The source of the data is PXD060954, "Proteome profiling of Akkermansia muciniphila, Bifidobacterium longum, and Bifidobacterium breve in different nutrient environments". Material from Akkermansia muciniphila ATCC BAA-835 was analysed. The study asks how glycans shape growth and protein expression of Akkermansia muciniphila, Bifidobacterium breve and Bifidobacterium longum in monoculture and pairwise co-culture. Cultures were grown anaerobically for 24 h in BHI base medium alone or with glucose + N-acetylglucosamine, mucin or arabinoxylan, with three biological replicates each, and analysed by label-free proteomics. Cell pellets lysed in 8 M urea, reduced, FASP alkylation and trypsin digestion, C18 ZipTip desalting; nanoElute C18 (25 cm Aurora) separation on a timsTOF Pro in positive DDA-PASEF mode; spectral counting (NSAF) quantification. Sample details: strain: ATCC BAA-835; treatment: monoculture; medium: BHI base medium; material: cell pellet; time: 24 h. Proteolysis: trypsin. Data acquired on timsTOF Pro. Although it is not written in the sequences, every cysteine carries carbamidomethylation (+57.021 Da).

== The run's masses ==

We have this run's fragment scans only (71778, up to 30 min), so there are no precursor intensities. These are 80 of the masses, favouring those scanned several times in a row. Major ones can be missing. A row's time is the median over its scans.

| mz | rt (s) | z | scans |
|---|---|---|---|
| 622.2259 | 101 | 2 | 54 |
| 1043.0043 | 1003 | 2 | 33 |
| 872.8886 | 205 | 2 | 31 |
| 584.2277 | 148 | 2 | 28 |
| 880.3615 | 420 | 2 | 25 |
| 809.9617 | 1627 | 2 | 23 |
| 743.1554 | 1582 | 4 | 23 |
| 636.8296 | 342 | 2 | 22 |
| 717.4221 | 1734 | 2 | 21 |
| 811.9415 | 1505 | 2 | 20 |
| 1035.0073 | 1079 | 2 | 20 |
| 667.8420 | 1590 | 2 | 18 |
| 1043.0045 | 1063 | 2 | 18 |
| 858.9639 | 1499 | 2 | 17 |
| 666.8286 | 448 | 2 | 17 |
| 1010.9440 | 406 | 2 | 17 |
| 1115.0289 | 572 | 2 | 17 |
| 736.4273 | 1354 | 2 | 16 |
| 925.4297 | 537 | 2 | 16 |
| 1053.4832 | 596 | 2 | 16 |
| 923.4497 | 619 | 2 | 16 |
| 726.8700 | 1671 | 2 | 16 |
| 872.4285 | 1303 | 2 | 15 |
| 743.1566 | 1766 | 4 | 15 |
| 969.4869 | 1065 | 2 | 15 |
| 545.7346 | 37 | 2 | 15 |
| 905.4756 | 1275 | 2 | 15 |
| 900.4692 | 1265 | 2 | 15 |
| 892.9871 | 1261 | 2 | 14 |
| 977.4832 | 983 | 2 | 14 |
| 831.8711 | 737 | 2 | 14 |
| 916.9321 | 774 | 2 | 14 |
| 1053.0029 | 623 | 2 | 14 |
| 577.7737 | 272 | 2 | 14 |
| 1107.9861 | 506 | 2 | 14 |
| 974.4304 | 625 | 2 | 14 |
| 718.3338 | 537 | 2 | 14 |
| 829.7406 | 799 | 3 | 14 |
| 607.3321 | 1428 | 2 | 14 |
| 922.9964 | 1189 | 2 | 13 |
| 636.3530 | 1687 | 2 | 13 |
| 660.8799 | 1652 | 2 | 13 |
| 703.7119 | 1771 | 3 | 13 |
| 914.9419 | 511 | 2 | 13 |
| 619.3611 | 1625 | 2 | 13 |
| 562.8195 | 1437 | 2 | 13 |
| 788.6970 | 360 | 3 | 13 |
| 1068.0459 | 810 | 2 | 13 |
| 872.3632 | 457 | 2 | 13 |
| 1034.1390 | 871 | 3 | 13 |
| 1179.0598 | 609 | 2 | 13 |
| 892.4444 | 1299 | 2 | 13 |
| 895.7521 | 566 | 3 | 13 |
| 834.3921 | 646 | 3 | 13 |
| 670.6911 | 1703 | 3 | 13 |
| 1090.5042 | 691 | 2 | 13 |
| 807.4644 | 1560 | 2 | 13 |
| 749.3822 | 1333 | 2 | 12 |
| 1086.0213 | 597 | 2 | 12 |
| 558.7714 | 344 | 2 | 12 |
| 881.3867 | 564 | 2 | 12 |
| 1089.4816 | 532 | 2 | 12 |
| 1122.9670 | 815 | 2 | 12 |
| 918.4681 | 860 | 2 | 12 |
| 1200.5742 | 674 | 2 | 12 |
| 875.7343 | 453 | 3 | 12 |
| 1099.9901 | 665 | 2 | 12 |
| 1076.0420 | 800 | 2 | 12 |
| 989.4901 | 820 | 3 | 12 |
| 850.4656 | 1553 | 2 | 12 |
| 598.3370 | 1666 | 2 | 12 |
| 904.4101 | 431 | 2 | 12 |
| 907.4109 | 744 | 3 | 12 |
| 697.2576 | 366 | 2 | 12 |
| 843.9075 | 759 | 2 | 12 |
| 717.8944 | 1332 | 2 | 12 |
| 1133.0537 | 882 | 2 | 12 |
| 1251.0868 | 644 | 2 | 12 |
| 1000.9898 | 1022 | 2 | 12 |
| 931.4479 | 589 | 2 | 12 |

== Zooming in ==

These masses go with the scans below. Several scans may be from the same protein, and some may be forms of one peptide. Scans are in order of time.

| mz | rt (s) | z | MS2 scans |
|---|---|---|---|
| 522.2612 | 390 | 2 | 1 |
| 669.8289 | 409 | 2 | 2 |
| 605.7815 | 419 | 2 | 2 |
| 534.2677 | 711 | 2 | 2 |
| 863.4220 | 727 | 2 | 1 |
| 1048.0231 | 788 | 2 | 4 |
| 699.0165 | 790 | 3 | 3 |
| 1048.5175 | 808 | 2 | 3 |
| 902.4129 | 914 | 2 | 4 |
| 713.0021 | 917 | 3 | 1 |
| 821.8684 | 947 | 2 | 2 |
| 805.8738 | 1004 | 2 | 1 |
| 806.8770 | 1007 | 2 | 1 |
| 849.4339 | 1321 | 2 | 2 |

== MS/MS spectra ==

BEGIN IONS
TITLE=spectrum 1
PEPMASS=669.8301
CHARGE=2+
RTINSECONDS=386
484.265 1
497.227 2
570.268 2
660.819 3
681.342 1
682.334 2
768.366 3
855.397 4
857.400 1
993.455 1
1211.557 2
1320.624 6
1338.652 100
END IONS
Fragment ions:
681.342: y6
768.366: y7 +S
855.397: y8 +S
570.268: y10^2 +FH
484.265: b4
660.819: parent-H2O^2
1338.652: parent
Putative peptide: KAFHSSGTAYNR (prob. 90%)
From: Anaerobic ribonucleoside-triphosphate reductase (Amuc_0862, B2UQG0)

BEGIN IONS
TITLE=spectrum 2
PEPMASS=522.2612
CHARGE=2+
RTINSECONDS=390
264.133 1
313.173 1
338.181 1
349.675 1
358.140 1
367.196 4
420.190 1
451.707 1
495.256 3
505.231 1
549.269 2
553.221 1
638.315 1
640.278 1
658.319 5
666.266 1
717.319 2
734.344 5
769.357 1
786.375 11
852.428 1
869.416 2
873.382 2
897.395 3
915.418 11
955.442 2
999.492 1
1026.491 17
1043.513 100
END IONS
Fragment ions:
367.196: y3 +GYK
495.256: y4 +Q
658.319: y5 +Y
786.375: y6 +Q
915.418: y7 +E
549.269: b4
734.344: b6 +QG
897.395: b7 +Y
769.357: y6-NH3
717.319: b6-NH3
869.416: a7
1043.513: parent
Putative peptide: KEQYQGYK (prob. 99%)
From: Anaerobic ribonucleoside-triphosphate reductase (Amuc_0862, B2UQG0)

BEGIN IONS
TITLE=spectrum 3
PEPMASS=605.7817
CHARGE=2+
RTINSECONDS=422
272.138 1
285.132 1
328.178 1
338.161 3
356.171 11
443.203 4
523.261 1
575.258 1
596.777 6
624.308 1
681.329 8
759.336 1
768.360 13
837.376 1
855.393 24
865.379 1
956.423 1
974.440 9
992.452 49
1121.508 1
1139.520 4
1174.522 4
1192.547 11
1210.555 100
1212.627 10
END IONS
Compared with scan 1, this peptide measures about 128.10 Da lighter. The peaks in common include scan 1's y6, y7 and y8. Shifted by that mass: that scan's b4 to 356.171 (b3 here).
Fragment ions:
523.261: y4
624.308: y5 +T
681.329: y6 +G
768.360: y7 +S
855.393: y8 +S
992.452: y9 +H
1139.520: y10 +F
356.171: b3 +AFH
443.203: b4 +S
759.336: b8
272.138: y2-NH3
837.376: y8-H2O
974.440: y9-H2O
1121.508: y10-H2O
338.161: b3-H2O
328.178: a3
596.777: parent-H2O^2
1210.555: parent
285.132: int. FH
Putative peptide: AFHSSGTAYNR (prob. 99%)
From: Anaerobic ribonucleoside-triphosphate reductase (Amuc_0862, B2UQG0)

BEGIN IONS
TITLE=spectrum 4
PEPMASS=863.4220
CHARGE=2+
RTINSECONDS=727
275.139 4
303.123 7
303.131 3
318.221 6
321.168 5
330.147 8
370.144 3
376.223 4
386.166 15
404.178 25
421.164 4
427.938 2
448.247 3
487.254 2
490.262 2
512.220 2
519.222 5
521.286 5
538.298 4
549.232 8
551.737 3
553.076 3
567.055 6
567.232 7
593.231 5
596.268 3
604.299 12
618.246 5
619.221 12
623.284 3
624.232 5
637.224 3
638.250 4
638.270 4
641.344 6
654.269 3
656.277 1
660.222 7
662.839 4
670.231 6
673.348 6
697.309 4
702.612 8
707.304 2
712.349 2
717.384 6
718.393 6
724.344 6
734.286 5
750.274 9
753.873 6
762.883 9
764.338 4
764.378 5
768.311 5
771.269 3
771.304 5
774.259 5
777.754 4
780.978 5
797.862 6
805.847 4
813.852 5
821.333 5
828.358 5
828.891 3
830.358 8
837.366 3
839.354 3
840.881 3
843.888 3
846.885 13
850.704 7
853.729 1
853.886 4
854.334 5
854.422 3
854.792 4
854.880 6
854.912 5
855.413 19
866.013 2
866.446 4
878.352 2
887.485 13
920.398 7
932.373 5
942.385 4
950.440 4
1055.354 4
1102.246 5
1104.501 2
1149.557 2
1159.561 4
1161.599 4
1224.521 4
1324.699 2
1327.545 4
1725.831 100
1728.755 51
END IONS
Fragment ions:
376.223: y4
490.262: y5 +N
604.299: y6 +N
717.384: y7 +I
887.485: y9 +GL
712.349: y14^2
762.883: y15^2 +T
303.131: b3 +SNT
404.178: b4 +T
567.232: b5 +Y
654.269: b6 +S
768.311: b7 +N
839.354: b8 +A
753.873: y15-H2O^2
386.166: b4-H2O
549.232: b5-H2O
821.333: b8-H2O
878.352: b9-H2O
275.139: a3
854.422: parent-H2O^2
854.912: parent-NH3^2
1725.831: parent
Putative peptide: SNTTYSNAGLINNTAGK (prob. 99%)
From: Anaerobic ribonucleoside-triphosphate reductase (Amuc_0862, B2UQG0)

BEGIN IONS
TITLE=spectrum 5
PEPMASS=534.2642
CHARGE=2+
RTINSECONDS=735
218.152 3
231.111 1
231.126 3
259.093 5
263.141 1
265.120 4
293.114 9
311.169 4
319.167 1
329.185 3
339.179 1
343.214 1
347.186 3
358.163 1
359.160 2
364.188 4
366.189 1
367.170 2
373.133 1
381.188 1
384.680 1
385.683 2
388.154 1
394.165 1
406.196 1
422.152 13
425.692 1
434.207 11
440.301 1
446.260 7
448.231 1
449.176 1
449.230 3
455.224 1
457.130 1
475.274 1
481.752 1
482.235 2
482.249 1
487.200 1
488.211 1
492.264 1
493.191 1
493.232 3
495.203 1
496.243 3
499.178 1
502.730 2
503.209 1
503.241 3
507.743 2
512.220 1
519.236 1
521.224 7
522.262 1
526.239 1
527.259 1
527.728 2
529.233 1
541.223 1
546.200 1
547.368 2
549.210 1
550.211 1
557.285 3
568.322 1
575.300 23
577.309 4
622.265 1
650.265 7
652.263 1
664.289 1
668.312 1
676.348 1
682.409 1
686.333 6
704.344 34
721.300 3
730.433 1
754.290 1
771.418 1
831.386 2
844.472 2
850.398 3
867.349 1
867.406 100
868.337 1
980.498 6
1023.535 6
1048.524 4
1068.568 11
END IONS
Fragment ions:
218.152: y2 +AK
347.186: y3 +E
446.260: y4 +V
575.300: y5 +E
704.344: y6 +E
867.406: y7 +Y
434.207: y7^2
980.498: y8 +I
364.188: b3 +SIY
493.232: b4 +E
622.265: b5 +E
850.398: b7 +VE
329.185: y3-H2O
557.285: y5-H2O
686.333: y6-H2O
425.692: y7-NH3^2
481.752: y8-H2O^2
482.235: y8-NH3^2
259.093: int. EE
293.114: int. YE
358.163: int. EEV
406.196: int. IYE
422.152: int. YEE
487.200: int. EEVE
521.224: int. YEEV
Putative peptide: SIYEEVEAK (prob. 99%)
From: Anaerobic ribonucleoside-triphosphate reductase (Amuc_0862, B2UQG0)

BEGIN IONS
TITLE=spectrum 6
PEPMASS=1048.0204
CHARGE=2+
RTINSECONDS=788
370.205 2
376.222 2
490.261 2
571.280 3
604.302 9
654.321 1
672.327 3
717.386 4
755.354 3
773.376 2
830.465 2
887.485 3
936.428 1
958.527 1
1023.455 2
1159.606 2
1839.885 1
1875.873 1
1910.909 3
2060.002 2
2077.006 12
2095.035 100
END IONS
Compared with scan 4, this peptide measures about 369.20 Da heavier. The peaks in common include that scan's y4, y5, y6, y7 and y9. Shifted by that mass: that scan's b3 to 672.327 (b7 here), b4 to 773.376 (b8 here), b5 to 936.428 (b9 here), b6 to 1023.455 (b10 here).
Fragment ions:
376.222: y4
490.261: y5 +N
604.302: y6 +N
717.386: y7 +I
830.465: y8 +L
887.485: y9 +G
958.527: y10 +A
1159.606: y12 +SN
1839.885: y18
1910.909: y19 +A
370.205: b4
571.280: b6 +SN
672.327: b7 +T
773.376: b8 +T
936.428: b9 +Y
1023.455: b10 +S
654.321: b7-H2O
755.354: b8-H2O
2095.035: parent
Putative peptide: IAANSNTTYSNAGLINNTAGK (prob. 99%)
From: Anaerobic ribonucleoside-triphosphate reductase (Amuc_0862, B2UQG0)

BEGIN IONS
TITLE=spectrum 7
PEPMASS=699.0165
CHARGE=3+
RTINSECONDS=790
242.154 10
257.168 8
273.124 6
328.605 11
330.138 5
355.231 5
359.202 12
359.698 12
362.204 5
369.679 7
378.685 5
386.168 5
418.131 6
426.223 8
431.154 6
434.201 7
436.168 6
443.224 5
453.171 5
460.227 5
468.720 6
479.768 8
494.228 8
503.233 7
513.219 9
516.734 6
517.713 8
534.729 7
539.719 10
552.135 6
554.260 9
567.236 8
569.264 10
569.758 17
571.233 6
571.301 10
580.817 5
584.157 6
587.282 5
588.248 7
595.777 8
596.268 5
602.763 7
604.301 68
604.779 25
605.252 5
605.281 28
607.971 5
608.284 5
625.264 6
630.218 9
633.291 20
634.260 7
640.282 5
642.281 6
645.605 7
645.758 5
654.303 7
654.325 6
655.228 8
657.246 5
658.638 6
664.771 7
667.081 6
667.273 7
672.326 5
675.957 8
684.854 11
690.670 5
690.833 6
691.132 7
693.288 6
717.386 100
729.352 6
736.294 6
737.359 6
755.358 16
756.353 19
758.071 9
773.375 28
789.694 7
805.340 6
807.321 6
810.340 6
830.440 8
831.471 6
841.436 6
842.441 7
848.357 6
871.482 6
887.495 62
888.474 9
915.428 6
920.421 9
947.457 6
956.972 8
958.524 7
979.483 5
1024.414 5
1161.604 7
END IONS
The same neutral mass as scan 6, at another charge and at about the same time. Shared peaks include scan 6's b7, b8, y6, y7, y9 and y10.
Fragment ions:
604.301: y6
717.386: y7 +I
359.202: y7^2
887.495: y9 +GL
958.524: y10 +A
479.768: y10^2
672.326: b7
773.375: b8 +T
587.282: y6-NH3
571.301: y12-H2O^2
947.457: y19-NH3^2
554.260: b6-NH3
654.325: b7-H2O
755.358: b8-H2O
756.353: b8-NH3
330.138: int. NNT
355.231: int. AGLI
443.224: int. INNT
Putative peptide: IAANSNTTYSNAGLINNTAGK (prob. 90%)
From: Anaerobic ribonucleoside-triphosphate reductase (Amuc_0862, B2UQG0)

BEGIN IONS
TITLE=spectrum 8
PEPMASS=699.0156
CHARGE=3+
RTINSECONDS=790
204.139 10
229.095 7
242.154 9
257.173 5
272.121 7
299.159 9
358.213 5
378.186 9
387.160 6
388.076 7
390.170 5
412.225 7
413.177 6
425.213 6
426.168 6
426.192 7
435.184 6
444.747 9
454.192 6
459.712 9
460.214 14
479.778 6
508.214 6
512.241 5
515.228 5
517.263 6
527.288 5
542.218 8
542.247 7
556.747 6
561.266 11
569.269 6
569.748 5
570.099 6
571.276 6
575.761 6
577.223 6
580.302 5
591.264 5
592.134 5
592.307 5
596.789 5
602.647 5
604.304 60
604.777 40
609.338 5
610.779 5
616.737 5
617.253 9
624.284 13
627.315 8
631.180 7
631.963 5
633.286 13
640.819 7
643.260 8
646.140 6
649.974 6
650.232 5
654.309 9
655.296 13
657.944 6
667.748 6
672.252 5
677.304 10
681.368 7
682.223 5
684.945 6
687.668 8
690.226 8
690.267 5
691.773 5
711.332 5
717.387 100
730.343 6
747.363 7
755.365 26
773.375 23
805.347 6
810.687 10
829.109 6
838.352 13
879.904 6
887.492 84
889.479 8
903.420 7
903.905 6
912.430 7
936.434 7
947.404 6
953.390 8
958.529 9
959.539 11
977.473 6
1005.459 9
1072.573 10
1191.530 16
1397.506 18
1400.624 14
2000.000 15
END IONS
Same neutral mass as scan 6, at another charge and at about the same time. The peaks in common include scan 6's b6, b8, b9, y6, y7, y9 and y10.
Fragment ions:
604.304: y6
717.387: y7 +I
887.492: y9 +GL
958.529: y10 +A
1072.573: y11 +N
580.302: y12^2 +S
571.276: b6
773.375: b8 +TT
936.434: b9 +Y
655.296: b7-NH3
755.365: b8-H2O
1005.459: b10-H2O
1191.530: b12-NH3
387.160: int. ANSN
Putative peptide: IAANSNTTYSNAGLINNTAGK (prob. 90%)
From: Anaerobic ribonucleoside-triphosphate reductase (Amuc_0862, B2UQG0)

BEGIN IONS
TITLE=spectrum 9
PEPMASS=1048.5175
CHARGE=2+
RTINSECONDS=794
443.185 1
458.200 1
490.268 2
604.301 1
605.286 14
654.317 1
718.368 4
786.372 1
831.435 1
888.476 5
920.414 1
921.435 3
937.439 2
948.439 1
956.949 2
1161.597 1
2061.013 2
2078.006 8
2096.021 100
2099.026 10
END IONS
Fragment ions:
490.268: y5
605.286: y6 +N(+0.98)
718.368: y7 +I
888.476: y9 +GL
654.317: b7-H2O
2096.021: parent
Putative peptide: IAANSNTTYSNAGLIN(+0.98)NTAGK (prob. 50%); or IAANSNTTYSNAGLINN(+0.98)TAGK (prob. 10%); or none of these (prob. 40%)
The site of the modification is ambiguous.
From: Anaerobic ribonucleoside-triphosphate reductase (Amuc_0862, B2UQG0), if the peptide is right

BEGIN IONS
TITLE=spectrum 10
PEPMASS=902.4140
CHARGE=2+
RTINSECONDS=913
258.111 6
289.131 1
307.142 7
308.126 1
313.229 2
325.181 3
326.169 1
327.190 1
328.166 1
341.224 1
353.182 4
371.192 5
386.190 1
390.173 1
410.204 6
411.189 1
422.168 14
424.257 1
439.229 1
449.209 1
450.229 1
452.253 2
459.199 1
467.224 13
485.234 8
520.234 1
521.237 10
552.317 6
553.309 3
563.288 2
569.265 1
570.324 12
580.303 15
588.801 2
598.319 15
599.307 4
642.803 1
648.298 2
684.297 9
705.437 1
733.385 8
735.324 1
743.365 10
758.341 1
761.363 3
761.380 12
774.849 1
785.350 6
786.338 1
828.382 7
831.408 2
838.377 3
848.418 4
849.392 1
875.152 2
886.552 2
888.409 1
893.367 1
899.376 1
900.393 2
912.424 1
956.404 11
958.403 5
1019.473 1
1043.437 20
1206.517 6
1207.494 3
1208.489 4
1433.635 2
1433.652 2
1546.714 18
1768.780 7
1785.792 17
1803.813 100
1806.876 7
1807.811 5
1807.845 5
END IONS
Fragment ions:
307.142: y2 +CK
422.168: y3 +D
521.237: y4 +V
684.297: y5 +Y
785.350: y6 +T
899.376: y7 +N
956.404: y8 +G
1043.437: y9 +S
1206.517: y10 +Y
1433.635: y13 +GGL
1546.714: y14 +L
258.111: b2 +EQ
371.192: b3 +L
485.234: b5 +GG
598.319: b6 +L
761.380: b7 +Y
848.418: b8 +S
1019.473: b10 +GN
289.131: y2-H2O
353.182: b3-H2O
410.204: b4-H2O
411.189: b4-NH3
467.224: b5-H2O
580.303: b6-H2O
743.365: b7-H2O
888.409: b9-NH3
570.324: a6
733.385: a7
1803.813: parent
Putative peptide: EQLGGLYSGNTYVDCK (prob. 99%)
From: Anaerobic ribonucleoside-triphosphate reductase (Amuc_0862, B2UQG0)

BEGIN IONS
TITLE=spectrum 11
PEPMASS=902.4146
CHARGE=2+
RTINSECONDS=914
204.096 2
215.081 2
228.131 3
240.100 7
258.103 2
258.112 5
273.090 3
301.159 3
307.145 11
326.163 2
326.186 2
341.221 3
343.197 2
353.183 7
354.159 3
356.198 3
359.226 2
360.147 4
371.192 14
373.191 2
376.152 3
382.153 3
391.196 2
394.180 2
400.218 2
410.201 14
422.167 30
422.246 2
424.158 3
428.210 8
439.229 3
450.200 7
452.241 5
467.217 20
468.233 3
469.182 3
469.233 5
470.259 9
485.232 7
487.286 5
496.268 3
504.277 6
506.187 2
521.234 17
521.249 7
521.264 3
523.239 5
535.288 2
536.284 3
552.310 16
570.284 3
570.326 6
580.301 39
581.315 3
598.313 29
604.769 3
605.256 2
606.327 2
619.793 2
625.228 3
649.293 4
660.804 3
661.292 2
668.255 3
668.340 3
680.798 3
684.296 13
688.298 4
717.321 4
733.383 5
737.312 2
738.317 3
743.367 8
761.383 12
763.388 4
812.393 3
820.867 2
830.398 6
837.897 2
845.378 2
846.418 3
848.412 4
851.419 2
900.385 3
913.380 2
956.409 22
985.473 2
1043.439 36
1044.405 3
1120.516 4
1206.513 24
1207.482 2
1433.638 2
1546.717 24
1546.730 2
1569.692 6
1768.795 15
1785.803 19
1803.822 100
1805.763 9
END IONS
The same precursor as scan 10 and at about the same time. Shared peaks include scan 10's y3, y4, y5, y8, y9, y10, y13 and y14.
Fragment ions:
307.145: y2 +CK
422.167: y3 +D
521.234: y4 +V
684.296: y5 +Y
956.409: y8 +GNT
1043.439: y9 +S
1206.513: y10 +Y
1433.638: y13 +GGL
717.321: y13^2
1546.717: y14 +L
837.897: y15^2 +Q
258.112: b2 +EQ
371.192: b3 +L
428.210: b4 +G
485.232: b5 +G
598.313: b6 +L
761.383: b7 +Y
848.412: b8 +S
1120.516: b11 +GNT
240.100: b2-H2O
353.183: b3-H2O
410.201: b4-H2O
467.217: b5-H2O
580.301: b6-H2O
743.367: b7-H2O
830.398: b8-H2O
343.197: a3
400.218: a4
570.326: a6
733.383: a7
1803.822: parent
228.131: int. LGG
360.147: int. SGNT
391.196: int. GGLY
Putative peptide: EQLGGLYSGNTYVDCK (prob. 99%)
From: Anaerobic ribonucleoside-triphosphate reductase (Amuc_0862, B2UQG0)

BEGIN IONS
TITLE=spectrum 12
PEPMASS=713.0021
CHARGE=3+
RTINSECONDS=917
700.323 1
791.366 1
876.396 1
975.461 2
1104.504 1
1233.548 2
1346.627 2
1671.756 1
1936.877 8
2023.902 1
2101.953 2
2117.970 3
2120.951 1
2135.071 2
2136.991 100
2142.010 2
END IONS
Fragment ions:
791.366: y6
1671.756: y14
1936.877: y16 +HQ
2023.902: y17 +S
876.396: b8
975.461: b9 +V
1104.504: b10 +E
1233.548: b11 +E
1346.627: b12 +I
2136.991: parent
Putative peptide: LSHQDSAHVEEIQDMIER (prob. 90%)
From: Anaerobic ribonucleoside-triphosphate reductase (Amuc_0862, B2UQG0)

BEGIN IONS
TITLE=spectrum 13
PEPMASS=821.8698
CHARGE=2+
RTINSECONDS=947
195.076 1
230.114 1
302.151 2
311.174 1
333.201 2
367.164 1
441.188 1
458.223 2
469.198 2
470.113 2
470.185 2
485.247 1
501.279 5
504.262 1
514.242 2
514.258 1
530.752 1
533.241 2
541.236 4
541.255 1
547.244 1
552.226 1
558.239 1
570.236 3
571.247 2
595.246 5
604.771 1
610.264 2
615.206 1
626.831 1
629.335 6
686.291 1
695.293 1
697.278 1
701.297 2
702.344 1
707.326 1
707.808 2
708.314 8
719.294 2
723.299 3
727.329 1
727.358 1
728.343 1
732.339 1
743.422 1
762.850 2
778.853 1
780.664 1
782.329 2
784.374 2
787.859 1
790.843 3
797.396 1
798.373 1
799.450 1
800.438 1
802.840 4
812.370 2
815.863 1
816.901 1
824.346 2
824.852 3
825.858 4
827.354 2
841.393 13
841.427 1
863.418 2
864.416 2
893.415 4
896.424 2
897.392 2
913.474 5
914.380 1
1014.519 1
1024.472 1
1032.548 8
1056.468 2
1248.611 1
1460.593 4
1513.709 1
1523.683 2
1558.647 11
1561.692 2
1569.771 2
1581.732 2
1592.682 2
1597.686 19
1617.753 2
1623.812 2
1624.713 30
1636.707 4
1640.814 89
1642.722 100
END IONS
Fragment ions:
595.246: y4
723.299: y5 +Q
893.415: y7 +IG
1056.468: y8 +Y
707.326: y11^2 +VEE
230.114: b2 +QT
458.223: b4 +VE
863.418: b7 +EYI
311.174: b3-H2O
570.236: b5-NH3
Putative peptide: QTVEEYIGQSDW(+31.99)R (prob. 35%); or none of these (prob. 65%)
From: Anaerobic ribonucleoside-triphosphate reductase (Amuc_0862, B2UQG0), if the peptide is right

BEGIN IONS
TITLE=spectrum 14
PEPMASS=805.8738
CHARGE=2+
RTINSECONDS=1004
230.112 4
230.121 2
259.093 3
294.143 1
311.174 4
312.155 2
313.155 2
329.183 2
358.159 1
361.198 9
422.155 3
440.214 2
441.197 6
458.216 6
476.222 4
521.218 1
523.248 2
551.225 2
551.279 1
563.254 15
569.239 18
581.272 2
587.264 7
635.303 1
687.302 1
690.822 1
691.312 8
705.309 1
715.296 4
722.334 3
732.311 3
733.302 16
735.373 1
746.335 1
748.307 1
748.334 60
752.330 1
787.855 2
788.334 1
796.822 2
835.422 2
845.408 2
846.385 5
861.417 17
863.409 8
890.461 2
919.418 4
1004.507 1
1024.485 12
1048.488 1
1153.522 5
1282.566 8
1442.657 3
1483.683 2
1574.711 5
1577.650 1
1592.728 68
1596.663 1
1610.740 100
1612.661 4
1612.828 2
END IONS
Fragment ions:
361.198: y2 +WR
476.222: y3 +D
563.254: y4 +S
691.312: y5 +Q
748.334: y6 +G
861.417: y7 +I
1024.485: y8 +Y
1153.522: y9 +E
1282.566: y10 +E
230.112: b2 +QT
329.183: b3 +V
587.264: b5 +EE
863.409: b7 +YI
1048.488: b9 +GQ
311.174: b3-H2O
312.155: b3-NH3
440.214: b4-H2O
441.197: b4-NH3
732.311: b6-H2O
733.302: b6-NH3
845.408: b7-H2O
846.385: b7-NH3
1610.740: parent
259.093: int. EE
358.159: int. VEE
422.155: int. EEY
521.218: int. VEEY
Putative peptide: QTVEEYIGQSDWR (prob. 99%)
From: Anaerobic ribonucleoside-triphosphate reductase (Amuc_0862, B2UQG0)

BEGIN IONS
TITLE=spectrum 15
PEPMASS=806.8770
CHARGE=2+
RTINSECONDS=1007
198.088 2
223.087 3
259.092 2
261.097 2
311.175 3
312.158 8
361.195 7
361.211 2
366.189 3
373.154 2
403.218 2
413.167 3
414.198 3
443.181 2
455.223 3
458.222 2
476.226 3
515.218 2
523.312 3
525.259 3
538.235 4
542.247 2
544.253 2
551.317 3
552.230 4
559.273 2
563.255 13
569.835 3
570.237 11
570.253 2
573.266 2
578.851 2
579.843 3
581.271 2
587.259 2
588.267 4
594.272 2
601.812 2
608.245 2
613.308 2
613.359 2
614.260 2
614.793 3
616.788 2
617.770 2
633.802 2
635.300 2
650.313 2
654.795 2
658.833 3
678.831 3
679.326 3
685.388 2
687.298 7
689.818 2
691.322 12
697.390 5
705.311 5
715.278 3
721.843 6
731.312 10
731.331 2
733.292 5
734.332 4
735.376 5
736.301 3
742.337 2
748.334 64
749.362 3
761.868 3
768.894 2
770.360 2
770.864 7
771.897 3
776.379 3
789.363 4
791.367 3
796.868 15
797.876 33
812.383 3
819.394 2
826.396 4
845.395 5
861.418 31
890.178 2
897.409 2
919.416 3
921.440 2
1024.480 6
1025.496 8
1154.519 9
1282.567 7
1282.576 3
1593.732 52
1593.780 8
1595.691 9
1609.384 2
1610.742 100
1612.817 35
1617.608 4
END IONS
Fragment ions:
361.195: y2 +WR
476.226: y3 +D
563.255: y4 +S
691.322: y5 +Q
748.334: y6 +G
861.418: y7 +I
1024.480: y8 +Y
1282.567: y10 +EE
458.222: b4
587.259: b5 +E
731.312: y6-NH3
311.175: b3-H2O
312.158: b3-NH3
570.237: b5-NH3
733.292: b6-NH3
845.395: b7-H2O
559.273: a5
796.868: parent-H2O^2
1610.742: parent
588.267: b5+i
Putative peptide: QTVEEYIGQSDWR with an M+2 precursor (prob. 99%)
From: Anaerobic ribonucleoside-triphosphate reductase (Amuc_0862, B2UQG0)

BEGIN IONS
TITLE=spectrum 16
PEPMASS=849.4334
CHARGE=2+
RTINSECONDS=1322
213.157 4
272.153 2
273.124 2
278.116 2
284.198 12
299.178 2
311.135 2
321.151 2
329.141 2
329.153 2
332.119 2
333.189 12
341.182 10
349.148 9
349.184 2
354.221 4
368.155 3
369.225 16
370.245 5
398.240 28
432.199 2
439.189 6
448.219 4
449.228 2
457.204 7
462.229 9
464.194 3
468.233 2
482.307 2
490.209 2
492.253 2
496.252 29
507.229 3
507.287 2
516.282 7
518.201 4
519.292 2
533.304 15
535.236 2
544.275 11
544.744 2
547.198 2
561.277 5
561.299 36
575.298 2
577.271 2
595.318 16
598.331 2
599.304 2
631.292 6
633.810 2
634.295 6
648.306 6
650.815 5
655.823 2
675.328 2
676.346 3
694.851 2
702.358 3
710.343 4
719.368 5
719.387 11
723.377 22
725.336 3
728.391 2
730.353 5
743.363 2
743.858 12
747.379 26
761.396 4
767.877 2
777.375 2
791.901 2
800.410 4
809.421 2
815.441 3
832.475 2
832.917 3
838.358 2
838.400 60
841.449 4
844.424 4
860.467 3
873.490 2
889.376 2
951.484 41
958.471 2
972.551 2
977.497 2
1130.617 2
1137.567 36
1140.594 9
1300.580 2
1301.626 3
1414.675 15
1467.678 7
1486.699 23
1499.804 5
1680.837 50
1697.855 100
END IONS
Fragment ions:
333.189: y3 +SAR
496.252: y4 +Y
595.318: y5 +V
723.377: y6 +Q
838.400: y7 +D
951.484: y8 +L
1137.567: y9 +W
650.815: y10^2 +Y
1414.675: y11 +N
743.363: y12^2 +A
213.157: b2 +VI
284.198: b3 +A
398.240: b4 +N
561.299: b5 +Y
747.379: b6 +W
860.467: b7 +L
1467.678: y12-H2O
544.275: b5-NH3
730.353: b6-NH3
958.471: b8-NH3
370.245: a4
533.304: a5
719.387: a6
832.475: a7
1697.855: parent
349.148: int. ANY
464.194: int. NYW
Putative peptide: VIANYWLDQVYSAR (prob. 99%)
From: Anaerobic ribonucleoside-triphosphate reductase (Amuc_0862, B2UQG0)

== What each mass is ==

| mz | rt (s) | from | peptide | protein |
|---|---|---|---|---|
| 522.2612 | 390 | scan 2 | KEQYQGYK | Anaerobic ribonucleoside-triphosphate reductase (B2UQG0) |
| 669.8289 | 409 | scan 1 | KAFHSSGTAYNR | Anaerobic ribonucleoside-triphosphate reductase (B2UQG0) |
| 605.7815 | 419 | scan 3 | AFHSSGTAYNR | Anaerobic ribonucleoside-triphosphate reductase (B2UQG0) |
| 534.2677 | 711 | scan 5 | SIYEEVEAK | Anaerobic ribonucleoside-triphosphate reductase (B2UQG0) |
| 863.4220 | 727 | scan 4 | SNTTYSNAGLINNTAGK | Anaerobic ribonucleoside-triphosphate reductase (B2UQG0) |
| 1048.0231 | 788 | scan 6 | IAANSNTTYSNAGLINNTAGK | Anaerobic ribonucleoside-triphosphate reductase (B2UQG0) |
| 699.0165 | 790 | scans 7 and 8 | IAANSNTTYSNAGLINNTAGK | Anaerobic ribonucleoside-triphosphate reductase (B2UQG0) |
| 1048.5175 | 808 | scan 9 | IAANSNTTYSNAGLIN(+0.98)NTAGK (only a guess) | Anaerobic ribonucleoside-triphosphate reductase (B2UQG0), if the peptide is right |
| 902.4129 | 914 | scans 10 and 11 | EQLGGLYSGNTYVDCK | Anaerobic ribonucleoside-triphosphate reductase (B2UQG0) |
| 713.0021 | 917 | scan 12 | LSHQDSAHVEEIQDMIER | Anaerobic ribonucleoside-triphosphate reductase (B2UQG0) |
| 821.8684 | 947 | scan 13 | QTVEEYIGQSDW(+31.99)R (only a guess) | Anaerobic ribonucleoside-triphosphate reductase (B2UQG0), if the peptide is right |
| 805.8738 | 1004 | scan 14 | QTVEEYIGQSDWR | Anaerobic ribonucleoside-triphosphate reductase (B2UQG0) |
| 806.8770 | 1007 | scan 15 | QTVEEYIGQSDWR with an M+2 precursor | Anaerobic ribonucleoside-triphosphate reductase (B2UQG0) |
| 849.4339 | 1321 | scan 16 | VIANYWLDQVYSAR | Anaerobic ribonucleoside-triphosphate reductase (B2UQG0) |

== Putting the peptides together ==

- Scans 1, 2, 3, 4, 5, 6, 7, 8, 10, 11, 12, 14, 15 and 16: 10 peptides of Anaerobic ribonucleoside-triphosphate reductase (Amuc_0862, B2UQG0). These scans cover residues 12-19, 26-64 and 90-153 of its 698 residues. Scans 9 and 13 may belong here too.